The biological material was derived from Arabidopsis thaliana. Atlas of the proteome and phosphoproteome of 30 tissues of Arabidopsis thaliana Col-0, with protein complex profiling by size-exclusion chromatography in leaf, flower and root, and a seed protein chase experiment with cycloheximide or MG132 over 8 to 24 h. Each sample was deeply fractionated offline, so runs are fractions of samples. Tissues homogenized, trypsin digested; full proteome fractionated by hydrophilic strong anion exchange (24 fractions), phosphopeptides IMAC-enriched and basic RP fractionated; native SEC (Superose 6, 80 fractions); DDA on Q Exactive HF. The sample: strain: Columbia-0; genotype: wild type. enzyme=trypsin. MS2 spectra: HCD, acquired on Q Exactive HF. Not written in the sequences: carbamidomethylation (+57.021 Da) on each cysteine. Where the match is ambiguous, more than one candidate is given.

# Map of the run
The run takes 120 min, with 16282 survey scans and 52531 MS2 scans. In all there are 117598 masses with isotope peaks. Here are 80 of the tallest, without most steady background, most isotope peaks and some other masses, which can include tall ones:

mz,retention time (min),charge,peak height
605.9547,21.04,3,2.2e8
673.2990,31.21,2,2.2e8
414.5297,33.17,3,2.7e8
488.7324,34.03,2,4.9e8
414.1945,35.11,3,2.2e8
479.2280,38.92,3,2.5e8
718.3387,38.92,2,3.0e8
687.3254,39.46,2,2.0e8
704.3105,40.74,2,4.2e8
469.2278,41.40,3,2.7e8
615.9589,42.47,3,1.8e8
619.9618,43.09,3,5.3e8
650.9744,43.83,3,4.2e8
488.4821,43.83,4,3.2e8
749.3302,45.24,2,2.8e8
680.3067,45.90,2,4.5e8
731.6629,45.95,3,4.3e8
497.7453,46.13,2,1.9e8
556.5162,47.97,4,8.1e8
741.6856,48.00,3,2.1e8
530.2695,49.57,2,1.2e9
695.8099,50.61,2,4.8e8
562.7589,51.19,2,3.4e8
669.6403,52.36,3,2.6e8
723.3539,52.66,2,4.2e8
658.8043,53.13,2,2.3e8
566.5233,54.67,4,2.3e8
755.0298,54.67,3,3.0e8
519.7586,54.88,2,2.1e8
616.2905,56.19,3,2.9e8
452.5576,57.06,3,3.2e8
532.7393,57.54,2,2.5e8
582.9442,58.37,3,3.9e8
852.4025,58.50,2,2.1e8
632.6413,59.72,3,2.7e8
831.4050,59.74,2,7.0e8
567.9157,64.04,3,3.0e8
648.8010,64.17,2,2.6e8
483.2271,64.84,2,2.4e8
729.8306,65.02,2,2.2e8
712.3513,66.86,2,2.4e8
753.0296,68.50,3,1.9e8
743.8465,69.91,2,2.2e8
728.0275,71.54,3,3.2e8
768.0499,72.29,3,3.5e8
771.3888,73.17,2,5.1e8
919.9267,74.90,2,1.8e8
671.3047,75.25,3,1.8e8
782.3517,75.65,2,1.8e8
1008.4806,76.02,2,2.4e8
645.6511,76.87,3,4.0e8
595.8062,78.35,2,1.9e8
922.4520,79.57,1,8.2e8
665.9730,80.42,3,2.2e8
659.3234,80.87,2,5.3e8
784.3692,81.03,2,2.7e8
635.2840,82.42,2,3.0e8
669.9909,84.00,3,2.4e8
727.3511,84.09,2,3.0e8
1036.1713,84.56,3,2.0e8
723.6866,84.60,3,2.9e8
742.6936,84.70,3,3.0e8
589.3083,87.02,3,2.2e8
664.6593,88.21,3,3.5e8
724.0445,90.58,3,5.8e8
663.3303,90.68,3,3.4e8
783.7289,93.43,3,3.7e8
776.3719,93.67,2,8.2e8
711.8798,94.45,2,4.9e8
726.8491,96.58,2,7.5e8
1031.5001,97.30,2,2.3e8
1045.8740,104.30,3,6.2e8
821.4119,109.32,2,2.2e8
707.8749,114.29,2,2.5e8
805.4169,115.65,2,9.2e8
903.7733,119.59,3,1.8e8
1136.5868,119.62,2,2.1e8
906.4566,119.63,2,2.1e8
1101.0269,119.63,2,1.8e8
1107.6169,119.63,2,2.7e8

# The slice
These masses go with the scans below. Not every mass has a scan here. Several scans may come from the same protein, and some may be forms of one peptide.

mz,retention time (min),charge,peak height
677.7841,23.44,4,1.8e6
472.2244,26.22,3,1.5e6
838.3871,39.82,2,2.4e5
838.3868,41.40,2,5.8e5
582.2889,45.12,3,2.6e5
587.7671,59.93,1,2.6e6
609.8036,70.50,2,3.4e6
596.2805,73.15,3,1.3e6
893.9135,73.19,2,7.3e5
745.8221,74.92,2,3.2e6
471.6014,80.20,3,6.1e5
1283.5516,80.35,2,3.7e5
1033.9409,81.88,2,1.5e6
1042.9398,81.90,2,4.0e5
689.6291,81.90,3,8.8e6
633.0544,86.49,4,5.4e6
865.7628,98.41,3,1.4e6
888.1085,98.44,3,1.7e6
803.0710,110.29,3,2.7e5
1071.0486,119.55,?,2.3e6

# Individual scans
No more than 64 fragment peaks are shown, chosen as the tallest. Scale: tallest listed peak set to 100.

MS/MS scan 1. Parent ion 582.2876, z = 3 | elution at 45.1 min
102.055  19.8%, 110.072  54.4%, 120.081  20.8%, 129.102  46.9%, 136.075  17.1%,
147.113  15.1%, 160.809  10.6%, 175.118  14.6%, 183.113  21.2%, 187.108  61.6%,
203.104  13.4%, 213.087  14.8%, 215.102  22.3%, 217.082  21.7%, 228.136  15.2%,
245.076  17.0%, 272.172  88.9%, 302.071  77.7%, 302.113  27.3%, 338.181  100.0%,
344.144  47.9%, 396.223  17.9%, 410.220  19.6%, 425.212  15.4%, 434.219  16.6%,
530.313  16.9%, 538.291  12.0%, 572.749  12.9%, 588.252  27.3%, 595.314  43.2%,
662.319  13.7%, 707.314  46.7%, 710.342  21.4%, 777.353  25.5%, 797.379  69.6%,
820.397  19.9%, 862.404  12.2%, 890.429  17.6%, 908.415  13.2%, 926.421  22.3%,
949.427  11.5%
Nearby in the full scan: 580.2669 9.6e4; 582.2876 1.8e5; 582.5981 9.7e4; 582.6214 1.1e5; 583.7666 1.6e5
Best hit: HIKPDEVESDGISYR 99%
Peak labels: y1 = 175.118 | y2 = 338.181 | y3 = 425.212 | y4 = 538.291 | y5 = 595.314 | y6 = 710.342 | y7 = 797.379 | y8 = 926.421 | b7 2+ = 410.220 | y8-H2O = 908.415 | b14-NH3 2+ = 777.353 | int. DEV = 344.144 | imm. E = 102.055 | imm. H = 110.072 | imm. Y = 136.075

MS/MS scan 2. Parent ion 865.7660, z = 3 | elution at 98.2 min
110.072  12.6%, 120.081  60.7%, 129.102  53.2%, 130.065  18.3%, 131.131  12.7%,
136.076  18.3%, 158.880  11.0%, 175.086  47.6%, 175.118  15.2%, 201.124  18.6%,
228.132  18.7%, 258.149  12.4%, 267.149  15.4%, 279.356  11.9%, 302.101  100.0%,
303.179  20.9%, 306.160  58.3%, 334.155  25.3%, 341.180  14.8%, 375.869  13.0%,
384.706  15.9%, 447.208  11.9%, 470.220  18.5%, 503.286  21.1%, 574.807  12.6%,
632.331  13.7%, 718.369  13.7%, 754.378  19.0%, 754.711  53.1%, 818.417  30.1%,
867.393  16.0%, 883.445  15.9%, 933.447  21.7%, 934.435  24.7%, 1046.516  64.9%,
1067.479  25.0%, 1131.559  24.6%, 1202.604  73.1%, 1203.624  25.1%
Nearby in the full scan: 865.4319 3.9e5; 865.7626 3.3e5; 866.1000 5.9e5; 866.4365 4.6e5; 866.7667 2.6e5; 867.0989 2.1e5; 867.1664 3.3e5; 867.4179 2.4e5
Best hit: GEESVHQSNVLNVGVLDWESLQR 90%
Peak labels: y1 = 175.118 | y2 = 303.179 | y4 = 503.286 | y5 = 632.331 | y6 = 818.417 | y7 = 933.447 | y8 = 1046.516 | y10 = 1202.604 | b10 = 1067.479 | imm. H = 110.072

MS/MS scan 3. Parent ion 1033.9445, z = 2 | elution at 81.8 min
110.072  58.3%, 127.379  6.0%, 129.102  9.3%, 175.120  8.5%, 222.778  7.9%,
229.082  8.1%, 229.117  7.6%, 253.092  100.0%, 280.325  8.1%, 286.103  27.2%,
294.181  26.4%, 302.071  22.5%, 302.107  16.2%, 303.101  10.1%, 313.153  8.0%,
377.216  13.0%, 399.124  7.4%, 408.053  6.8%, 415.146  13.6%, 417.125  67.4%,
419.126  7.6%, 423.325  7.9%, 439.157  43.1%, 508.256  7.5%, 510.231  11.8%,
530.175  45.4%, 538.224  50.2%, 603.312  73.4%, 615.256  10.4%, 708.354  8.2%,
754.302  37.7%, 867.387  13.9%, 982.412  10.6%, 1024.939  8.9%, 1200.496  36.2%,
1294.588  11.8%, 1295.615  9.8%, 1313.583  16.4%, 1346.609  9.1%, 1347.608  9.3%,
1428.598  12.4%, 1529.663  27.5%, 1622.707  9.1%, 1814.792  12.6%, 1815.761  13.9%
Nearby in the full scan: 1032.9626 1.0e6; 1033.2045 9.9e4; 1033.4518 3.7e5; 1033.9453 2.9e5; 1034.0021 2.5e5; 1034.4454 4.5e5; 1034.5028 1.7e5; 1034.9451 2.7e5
Best hit: HDGEVTDLSMCQWMTTR 99%
Peak labels: y1 = 175.120 | y3 = 377.216 | y4 = 508.256 | y7 = 982.412 | y9 = 1200.496 | y10 = 1313.583 | y11 = 1428.598 | y12 = 1529.663 | y15 = 1814.792 | b2 = 253.092 | b4 = 439.157 | b5 = 538.224 | b7 = 754.302 | b8 = 867.387 | a5 = 510.231 | parent-H2O 2+ = 1024.939 | int. EV = 229.117 | imm. H = 110.072

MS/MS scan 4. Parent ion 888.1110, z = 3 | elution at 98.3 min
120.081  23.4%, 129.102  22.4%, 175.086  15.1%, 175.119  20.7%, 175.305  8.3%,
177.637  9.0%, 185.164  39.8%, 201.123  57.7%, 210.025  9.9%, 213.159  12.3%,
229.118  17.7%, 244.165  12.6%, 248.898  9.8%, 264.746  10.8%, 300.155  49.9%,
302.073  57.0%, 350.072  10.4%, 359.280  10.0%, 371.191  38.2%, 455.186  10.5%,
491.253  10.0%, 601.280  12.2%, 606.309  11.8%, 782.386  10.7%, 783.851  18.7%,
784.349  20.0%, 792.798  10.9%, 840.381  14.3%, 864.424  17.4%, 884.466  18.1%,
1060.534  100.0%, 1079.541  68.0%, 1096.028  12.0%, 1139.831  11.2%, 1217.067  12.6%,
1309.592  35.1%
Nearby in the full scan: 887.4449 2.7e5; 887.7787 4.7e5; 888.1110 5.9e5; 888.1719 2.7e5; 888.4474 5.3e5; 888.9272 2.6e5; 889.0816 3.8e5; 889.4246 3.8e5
Best hit: DLAAVEHNYPLKDDPSIFSEMIR with an M+2 precursor 90%
Peak labels: y1 = 175.119 | y6 = 782.386 | y9 = 1079.541 | y11 = 1309.592 | y18 2+ = 1096.028 | b2 = 229.118 | b3 = 300.155 | b4 = 371.191 | a2 = 201.123 | imm. F = 120.081

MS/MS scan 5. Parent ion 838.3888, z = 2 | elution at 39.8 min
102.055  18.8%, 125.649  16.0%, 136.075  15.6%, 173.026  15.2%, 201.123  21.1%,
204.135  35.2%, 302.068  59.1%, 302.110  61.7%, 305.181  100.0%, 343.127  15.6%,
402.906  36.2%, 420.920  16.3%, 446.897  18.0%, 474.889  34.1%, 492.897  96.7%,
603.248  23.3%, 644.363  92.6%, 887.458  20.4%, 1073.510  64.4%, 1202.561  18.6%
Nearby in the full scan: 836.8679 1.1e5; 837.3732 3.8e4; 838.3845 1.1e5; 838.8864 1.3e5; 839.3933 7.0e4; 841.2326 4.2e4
Best hit: ISEGSEGEDQPQ(deam)ITGK 85%
Peak labels: y2 = 204.135 | y3 = 305.181 | y6 = 644.363 | y8 = 887.458 | y10 = 1073.510 | y11 = 1202.561 | b2 = 201.123 | imm. E = 102.055

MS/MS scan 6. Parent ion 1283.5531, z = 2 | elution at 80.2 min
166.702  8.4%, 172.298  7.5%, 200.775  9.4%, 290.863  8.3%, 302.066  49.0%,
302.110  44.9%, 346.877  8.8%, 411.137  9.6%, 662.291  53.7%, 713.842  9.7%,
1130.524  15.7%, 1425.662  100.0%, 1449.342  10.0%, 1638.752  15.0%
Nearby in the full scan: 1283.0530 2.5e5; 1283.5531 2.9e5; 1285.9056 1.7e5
Best hit: DSISCYMAPDPPTPEELPETCR with an M+1 precursor 60%
Peak labels: y5 = 662.291 | y9 = 1130.524 | y12 = 1425.662

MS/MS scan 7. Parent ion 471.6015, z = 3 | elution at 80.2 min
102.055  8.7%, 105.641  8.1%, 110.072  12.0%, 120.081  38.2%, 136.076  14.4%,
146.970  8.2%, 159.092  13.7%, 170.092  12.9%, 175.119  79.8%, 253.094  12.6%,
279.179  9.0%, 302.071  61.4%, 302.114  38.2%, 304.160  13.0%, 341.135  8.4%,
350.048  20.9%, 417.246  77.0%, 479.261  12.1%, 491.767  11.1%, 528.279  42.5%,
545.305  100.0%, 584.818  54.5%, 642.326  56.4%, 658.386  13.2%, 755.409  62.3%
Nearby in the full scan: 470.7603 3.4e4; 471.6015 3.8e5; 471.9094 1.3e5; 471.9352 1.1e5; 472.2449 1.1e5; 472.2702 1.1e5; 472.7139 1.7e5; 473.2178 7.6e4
Best hit: LLHDYLLQIER 99%
Peak labels: y1 = 175.119 | y2 = 304.160 | y3 = 417.246 | y4 = 545.305 | y5 = 658.386 | b4 = 479.261 | b5 = 642.326 | b6 = 755.409 | y4-NH3 = 528.279 | int. HD = 253.094 | imm. E = 102.055 | imm. H = 110.072 | imm. Y = 136.076

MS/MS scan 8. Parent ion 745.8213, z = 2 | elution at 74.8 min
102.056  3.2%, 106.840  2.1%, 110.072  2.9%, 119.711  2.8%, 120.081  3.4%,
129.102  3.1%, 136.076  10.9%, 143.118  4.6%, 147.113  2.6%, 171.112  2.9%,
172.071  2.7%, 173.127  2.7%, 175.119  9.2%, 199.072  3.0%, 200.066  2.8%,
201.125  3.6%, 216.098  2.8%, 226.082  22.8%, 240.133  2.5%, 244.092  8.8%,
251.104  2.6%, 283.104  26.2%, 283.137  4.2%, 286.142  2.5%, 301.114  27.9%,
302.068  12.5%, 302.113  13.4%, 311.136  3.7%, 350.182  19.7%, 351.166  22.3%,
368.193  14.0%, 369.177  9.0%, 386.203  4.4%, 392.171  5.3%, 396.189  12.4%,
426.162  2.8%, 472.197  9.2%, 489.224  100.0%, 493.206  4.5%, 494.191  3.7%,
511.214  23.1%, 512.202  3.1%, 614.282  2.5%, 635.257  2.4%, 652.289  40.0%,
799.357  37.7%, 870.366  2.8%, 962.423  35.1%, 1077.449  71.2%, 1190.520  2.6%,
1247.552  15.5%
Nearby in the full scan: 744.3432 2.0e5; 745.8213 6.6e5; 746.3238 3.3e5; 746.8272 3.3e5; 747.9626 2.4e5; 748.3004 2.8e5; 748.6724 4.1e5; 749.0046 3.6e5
Best hit: ENGIDYFYPGCR 99%
Peak labels: y1 = 175.119 | y3 = 392.171 | y4 = 489.224 | y5 = 652.289 | y6 = 799.357 | y7 = 962.423 | y8 = 1077.449 | y9 = 1190.520 | y10 = 1247.552 | b2 = 244.092 | b3 = 301.114 | y4-NH3 = 472.197 | y5-NH3 = 635.257 | b2-H2O = 226.082 | b3-H2O = 283.104 | b4-H2O = 396.189 | b5-H2O = 511.214 | b5-NH3 = 512.202 | a1 = 102.056 | a2 = 216.098 | int. GI-CO = 143.118 | int. GI = 171.112 | int. NG = 172.071 | int. GID = 286.142 | int. YF = 311.136 | imm. F = 120.081 | imm. Y = 136.076

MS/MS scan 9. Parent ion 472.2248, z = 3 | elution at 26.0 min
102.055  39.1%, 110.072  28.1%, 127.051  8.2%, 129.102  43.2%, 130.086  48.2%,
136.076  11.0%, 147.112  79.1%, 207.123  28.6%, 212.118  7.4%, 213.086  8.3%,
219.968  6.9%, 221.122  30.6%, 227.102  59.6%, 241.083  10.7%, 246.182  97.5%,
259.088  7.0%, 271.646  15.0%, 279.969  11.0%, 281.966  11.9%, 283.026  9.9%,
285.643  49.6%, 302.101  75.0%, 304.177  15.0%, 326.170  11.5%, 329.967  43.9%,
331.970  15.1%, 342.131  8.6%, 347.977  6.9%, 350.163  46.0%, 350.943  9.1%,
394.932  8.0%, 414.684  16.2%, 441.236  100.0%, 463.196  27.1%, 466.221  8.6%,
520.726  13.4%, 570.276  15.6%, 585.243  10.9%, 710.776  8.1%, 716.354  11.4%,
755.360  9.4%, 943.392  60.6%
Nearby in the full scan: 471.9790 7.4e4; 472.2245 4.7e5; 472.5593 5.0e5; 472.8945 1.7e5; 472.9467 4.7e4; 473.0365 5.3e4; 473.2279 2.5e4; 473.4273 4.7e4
Best hit: RFHEEEDPEVK 99%
Peak labels: y1 = 147.112 | y2 = 246.182 | y6 = 716.354 | b2 = 304.177 | b3 = 441.236 | b3 2+ = 221.122 | b4 = 570.276 | b4 2+ = 285.643 | b5 2+ = 350.163 | b6 2+ = 414.684 | b7 = 943.392 | b8 2+ = 520.726 | b9 2+ = 585.243 | y1-H2O = 129.102 | y1-NH3 = 130.086 | b3-H2O 2+ = 212.118 | b7-H2O 2+ = 463.196 | parent-H2O 3+ = 466.221 | int. DP = 213.086 | int. PE = 227.102 | int. PEV = 326.170 | int. EDP = 342.131 | imm. E = 102.055 | imm. H = 110.072

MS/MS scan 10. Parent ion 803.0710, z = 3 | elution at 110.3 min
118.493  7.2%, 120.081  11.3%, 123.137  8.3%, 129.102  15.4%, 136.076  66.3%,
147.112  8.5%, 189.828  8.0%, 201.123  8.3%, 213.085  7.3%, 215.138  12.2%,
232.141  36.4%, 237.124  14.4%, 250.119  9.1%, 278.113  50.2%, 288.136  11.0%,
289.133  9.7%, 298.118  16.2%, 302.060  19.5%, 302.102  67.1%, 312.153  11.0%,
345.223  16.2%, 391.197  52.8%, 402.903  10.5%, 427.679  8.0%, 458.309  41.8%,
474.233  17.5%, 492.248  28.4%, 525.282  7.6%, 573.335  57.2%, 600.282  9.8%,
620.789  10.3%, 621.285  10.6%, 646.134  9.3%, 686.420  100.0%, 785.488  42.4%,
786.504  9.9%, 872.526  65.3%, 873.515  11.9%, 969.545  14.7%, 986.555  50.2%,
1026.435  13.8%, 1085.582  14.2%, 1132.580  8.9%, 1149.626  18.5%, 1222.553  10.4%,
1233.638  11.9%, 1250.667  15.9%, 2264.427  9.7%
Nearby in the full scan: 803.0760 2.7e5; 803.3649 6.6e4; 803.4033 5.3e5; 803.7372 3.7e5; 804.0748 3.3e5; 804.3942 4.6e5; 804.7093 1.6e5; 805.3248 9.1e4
Best hit: EWECKPDVITYNSVLDILGR 99%
Peak labels: y2 = 232.141 | y3 = 345.223 | y4 = 458.309 | y5 = 573.335 | y6 = 686.420 | y7 = 785.488 | y8 = 872.526 | y9 = 986.555 | y10 = 1149.626 | y11 = 1250.667 | y9-NH3 = 969.545 | y11-NH3 = 1233.638 | b2-H2O = 298.118 | b8-H2O = 1026.435 | b10-H2O 2+ = 620.789 | b10-NH3 2+ = 621.285 | a2 = 288.136 | int. PD = 213.085 | int. IT = 215.138 | int. YN-CO = 250.119 | int. YN = 278.113 | int. CK = 289.133 | int. PDV = 312.153 | int. ITYN = 492.248 | imm. Y = 136.076

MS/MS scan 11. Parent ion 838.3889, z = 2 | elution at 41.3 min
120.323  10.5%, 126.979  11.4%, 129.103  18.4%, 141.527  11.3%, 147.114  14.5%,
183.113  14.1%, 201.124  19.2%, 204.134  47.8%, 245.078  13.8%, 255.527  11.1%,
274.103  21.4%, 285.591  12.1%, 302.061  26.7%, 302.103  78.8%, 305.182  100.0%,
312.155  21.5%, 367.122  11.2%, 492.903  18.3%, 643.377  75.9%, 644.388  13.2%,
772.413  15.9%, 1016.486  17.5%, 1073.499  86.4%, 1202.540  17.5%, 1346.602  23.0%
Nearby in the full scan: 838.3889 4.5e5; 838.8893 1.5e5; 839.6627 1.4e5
The same precursor as scan 5, but 2 min later. A modification may sit on another residue here, which would move the fragments between the two sites. Shared peaks include that scan's b2, y2, y3, y10 and y11.
Best hit: ISEGSEGEDQ(deam)PQITGK 98%
Peak labels: y1 = 147.114 | y2 = 204.134 | y3 = 305.182 | y6 = 643.377 | y7 = 772.413 | y9 = 1016.486 | y10 = 1073.499 | y11 = 1202.540 | y13 = 1346.602 | b2 = 201.124 | y1-H2O = 129.103 | b2-H2O = 183.113 | b3-H2O = 312.155 | int. ED = 245.078 | int. SEG = 274.103

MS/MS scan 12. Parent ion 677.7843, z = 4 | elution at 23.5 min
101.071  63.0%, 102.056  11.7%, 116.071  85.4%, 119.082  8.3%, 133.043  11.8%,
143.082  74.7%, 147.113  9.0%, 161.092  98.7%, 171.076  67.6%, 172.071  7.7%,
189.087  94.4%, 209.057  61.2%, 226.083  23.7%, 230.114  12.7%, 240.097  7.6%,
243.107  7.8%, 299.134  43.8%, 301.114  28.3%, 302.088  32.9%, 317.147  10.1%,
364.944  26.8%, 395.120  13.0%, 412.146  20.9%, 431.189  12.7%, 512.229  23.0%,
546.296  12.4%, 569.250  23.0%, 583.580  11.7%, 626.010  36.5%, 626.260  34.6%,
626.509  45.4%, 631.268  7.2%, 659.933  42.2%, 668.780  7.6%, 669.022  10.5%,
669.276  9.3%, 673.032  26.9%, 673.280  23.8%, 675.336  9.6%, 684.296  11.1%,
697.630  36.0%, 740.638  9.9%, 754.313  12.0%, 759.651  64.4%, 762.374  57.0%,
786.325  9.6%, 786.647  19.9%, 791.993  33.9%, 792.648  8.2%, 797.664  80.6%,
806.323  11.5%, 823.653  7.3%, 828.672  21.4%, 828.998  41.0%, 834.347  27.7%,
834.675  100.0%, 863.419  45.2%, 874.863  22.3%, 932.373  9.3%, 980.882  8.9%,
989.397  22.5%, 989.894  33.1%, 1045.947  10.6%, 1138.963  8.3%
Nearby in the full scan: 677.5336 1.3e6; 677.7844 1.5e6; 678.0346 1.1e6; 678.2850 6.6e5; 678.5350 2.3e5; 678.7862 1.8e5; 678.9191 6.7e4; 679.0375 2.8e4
Best hit: STQNGEINDHDETENCTSENREK with an M+1 precursor 98%
Peak labels: y1 = 147.113 | y4 = 546.296 | y5 = 675.336 | y6 = 762.374 | y7 = 863.419 | y8 2+ = 512.229 | y9 2+ = 569.250 | y11 2+ = 684.296 | y13 2+ = 806.323 | y14 2+ = 874.863 | y14 3+ = 583.580 | y15 2+ = 932.373 | y16 2+ = 989.397 | y16 3+ = 659.933 | y17 2+ = 1045.947 | y17 3+ = 697.630 | y18 3+ = 740.638 | y19 2+ = 1138.963 | y19 3+ = 759.651 | y20 3+ = 797.664 | b2 = 189.087 | b3 = 317.147 | b4 = 431.189 | y16-NH3 2+ = 980.882 | b2-H2O = 171.076 | b3-H2O = 299.134 | a2 = 161.092 | parent-H2O 4+ = 673.032 | parent-NH3 4+ = 673.280 | int. NG = 172.071 | int. TQ = 230.114 | int. QN = 243.107 | int. NGE = 301.114 | imm. Q = 101.071 | imm. E = 102.056 | imm. C(cam) = 133.043 | y16 2+ iso1 = 989.894

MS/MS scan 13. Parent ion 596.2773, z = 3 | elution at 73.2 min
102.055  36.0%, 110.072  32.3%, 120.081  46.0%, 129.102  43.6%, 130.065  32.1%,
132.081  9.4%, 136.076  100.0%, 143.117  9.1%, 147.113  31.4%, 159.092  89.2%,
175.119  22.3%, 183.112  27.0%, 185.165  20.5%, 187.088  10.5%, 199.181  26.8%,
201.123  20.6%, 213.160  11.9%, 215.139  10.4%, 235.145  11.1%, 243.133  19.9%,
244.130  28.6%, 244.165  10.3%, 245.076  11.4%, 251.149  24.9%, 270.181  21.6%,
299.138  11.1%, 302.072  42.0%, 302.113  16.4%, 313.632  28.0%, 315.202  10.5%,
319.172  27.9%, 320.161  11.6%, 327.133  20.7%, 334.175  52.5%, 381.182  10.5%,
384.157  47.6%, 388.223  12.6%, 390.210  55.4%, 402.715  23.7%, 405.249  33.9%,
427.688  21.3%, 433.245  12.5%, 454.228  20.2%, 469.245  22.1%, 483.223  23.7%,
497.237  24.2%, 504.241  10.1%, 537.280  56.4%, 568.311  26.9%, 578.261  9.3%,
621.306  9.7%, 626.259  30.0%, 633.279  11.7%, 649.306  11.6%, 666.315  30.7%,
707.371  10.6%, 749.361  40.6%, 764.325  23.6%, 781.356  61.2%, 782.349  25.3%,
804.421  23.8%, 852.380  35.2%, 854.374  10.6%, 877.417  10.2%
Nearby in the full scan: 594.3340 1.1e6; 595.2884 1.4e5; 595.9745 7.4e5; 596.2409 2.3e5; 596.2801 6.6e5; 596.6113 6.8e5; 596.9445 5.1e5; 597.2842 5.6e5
Best hit: LSHGPEQWADEFASGR 99%
Peak labels: y1 = 175.119 | y3 = 319.172 | y4 = 390.210 | y5 = 537.280 | y6 = 666.315 | y7 = 781.356 | y8 = 852.380 | b2 = 201.123 | b6 = 621.306 | b7 = 749.361 | y6-NH3 = 649.306 | y7-NH3 = 764.325 | b2-H2O = 183.112 | imm. E = 102.055 | imm. H = 110.072 | imm. F = 120.081 | imm. W = 159.092

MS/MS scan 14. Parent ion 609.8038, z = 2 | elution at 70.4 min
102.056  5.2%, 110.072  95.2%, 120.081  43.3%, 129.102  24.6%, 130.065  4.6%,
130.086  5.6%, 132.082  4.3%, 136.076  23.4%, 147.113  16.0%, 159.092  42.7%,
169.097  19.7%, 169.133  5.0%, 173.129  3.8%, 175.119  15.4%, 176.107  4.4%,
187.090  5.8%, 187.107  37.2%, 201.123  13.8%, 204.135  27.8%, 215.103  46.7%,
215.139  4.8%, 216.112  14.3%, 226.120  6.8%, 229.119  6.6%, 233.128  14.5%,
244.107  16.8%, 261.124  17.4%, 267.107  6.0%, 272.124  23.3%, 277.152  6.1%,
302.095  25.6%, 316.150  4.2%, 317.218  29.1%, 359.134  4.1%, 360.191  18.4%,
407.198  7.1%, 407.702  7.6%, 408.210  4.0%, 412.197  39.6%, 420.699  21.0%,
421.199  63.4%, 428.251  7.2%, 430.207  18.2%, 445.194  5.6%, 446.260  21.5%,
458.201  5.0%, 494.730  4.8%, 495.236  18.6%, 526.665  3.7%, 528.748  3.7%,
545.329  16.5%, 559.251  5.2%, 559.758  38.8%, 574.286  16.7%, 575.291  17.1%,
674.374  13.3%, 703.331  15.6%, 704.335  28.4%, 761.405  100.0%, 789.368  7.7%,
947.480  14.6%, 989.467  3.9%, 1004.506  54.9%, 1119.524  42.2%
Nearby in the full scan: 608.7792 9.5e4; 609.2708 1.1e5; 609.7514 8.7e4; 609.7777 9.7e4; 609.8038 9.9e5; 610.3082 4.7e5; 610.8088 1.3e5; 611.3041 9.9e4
Best hit: VDGWSEVELGK 99%
Peak labels: y1 = 147.113 | y2 = 204.135 | y3 = 317.218 | y4 = 446.260 | y5 = 545.329 | y6 = 674.374 | y7 = 761.405 | y8 = 947.480 | y9 = 1004.506 | y10 = 1119.524 | b2 = 215.103 | b3 = 272.124 | b4 = 458.201 | y1-H2O = 129.102 | y1-NH3 = 130.086 | y4-H2O = 428.251 | a2 = 187.107 | a4 = 430.207 | int. EV-CO = 201.123 | int. GW-CO = 216.112 | int. EV = 229.119 | int. GW = 244.107 | int. SEV = 316.150 | int. DGW = 359.134 | int. SEVE = 445.194 | imm. E = 102.056 | imm. W = 159.092

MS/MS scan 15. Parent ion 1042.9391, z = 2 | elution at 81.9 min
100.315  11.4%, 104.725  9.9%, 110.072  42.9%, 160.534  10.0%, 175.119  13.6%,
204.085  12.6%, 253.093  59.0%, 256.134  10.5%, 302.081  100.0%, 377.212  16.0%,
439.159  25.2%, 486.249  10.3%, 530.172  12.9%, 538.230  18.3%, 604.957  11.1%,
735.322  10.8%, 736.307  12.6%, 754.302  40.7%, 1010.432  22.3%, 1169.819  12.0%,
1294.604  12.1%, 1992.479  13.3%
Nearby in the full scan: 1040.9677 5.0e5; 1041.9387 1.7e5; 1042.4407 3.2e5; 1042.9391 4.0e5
Best hit: HDGEVTDLSM(ox)CQWMTTR with an M+2 precursor 50% or HDGEVTDLSMCQWM(ox)TTR with an M+2 precursor 25% or HDGEVTDLSMCQW(ox)MTTR with an M+2 precursor 10%
The doubt is over which residue is modified.
Peak labels for the leading candidate: y1 = 175.119 | y3 = 377.212 | b2 = 253.093 | b4 = 439.159 | b5 = 538.230 | b7 = 754.302 | imm. H = 110.072

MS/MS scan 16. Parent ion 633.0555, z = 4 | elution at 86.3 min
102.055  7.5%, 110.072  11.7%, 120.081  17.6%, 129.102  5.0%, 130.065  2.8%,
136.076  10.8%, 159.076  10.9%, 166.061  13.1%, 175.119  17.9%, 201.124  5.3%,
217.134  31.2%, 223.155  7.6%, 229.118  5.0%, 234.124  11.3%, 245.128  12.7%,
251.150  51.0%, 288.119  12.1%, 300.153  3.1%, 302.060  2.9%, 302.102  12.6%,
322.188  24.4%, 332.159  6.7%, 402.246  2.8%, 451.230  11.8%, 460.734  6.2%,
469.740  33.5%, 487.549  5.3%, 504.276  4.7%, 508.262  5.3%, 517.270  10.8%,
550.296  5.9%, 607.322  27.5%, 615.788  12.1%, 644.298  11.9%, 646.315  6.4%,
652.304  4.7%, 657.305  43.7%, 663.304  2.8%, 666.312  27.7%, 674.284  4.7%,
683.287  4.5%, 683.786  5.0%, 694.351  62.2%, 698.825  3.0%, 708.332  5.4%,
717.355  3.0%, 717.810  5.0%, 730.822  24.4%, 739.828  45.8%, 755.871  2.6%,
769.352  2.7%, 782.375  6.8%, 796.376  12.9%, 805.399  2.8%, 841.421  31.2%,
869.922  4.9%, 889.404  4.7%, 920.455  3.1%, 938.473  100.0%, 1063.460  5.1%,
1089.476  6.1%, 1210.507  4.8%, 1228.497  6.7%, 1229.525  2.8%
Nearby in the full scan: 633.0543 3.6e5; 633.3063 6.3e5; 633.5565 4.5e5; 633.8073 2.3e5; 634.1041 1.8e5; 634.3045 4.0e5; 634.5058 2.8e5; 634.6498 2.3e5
Best hit: IHAWVQEHGGDTM(ox)IPFSGVFER 99%
Peak labels: y1 = 175.119 | y3 = 451.230 | y4 = 550.296 | y5 = 607.322 | y6 = 694.351 | y7 = 841.421 | y8 = 938.473 | y8 2+ = 469.740 | b2 = 251.150 | b3 = 322.188 | b4 = 508.262 | b11 2+ = 615.788 | b12 2+ = 666.312 | b13 2+ = 739.828 | b14 2+ = 796.376 | y8-H2O = 920.455 | y8-H2O 2+ = 460.734 | y16-NH3 2+ = 889.404 | b12-H2O 2+ = 657.305 | b13-H2O 2+ = 730.822 | a2 = 223.155 | int. PF-CO = 217.134 | int. PF = 245.128 | int. PFS = 332.159 | imm. E = 102.055 | imm. H = 110.072 | imm. F = 120.081

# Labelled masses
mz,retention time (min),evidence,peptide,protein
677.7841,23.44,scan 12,STQNGEINDHDETENCTSENREK with an M+1 precursor,VCS
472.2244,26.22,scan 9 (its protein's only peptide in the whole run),RFHEEEDPEVK,At5g59530 (rests on one peptide)
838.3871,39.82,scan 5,ISEGSEGEDQPQ(deam)ITGK,VCS
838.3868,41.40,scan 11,ISEGSEGEDQ(deam)PQITGK,VCS
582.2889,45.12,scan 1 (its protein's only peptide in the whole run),HIKPDEVESDGISYR,ASHH2 (rests on one peptide)
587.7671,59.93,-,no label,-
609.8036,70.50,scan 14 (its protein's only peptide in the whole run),VDGWSEVELGK,PP2B1 (rests on one peptide)
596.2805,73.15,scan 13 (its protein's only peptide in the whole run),LSHGPEQWADEFASGR,PEX5 (rests on one peptide)
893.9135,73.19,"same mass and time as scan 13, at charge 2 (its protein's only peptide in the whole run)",LSHGPEQWADEFASGR,PEX5 (rests on one peptide)
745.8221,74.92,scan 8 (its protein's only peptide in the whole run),ENGIDYFYPGCR,ELP6 (rests on one peptide)
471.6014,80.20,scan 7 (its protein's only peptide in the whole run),LLHDYLLQIER,At2g03980 (rests on one peptide)
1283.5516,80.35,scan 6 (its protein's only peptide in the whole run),DSISCYMAPDPPTPEELPETCR with an M+1 precursor (uncertain),"At5g59530, if the peptide is right (rests on one peptide)"
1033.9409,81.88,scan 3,HDGEVTDLSMCQWMTTR,VCS (or a close relative)
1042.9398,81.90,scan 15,HDGEVTDLSM(ox)CQWMTTR with an M+2 precursor (site uncertain),VCS (or a close relative)
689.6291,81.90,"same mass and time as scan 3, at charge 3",HDGEVTDLSMCQWMTTR,VCS (or a close relative)
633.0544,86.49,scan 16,IHAWVQEHGGDTM(ox)IPFSGVFER,YchF1
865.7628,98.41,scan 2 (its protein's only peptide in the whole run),GEESVHQSNVLNVGVLDWESLQR,Uncharacterized protein (A0A654FX72) (rests on one peptide)
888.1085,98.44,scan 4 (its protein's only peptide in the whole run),DLAAVEHNYPLKDDPSIFSEMIR with an M+2 precursor,At3g06240 (rests on one peptide)
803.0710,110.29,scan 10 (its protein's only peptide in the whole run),EWECKPDVITYNSVLDILGR,At1g11900 (rests on one peptide)
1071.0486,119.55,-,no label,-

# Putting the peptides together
- Scans 3, 5, 11, 12 and 15: 3 peptides of Enhancer of mRNA-decapping protein 4 (VCS, Q9LTT8). These scans cover residues 267-282, 355-371 and 798-820 of its 1344 residues. 1 of the peptides could also come from a close relative.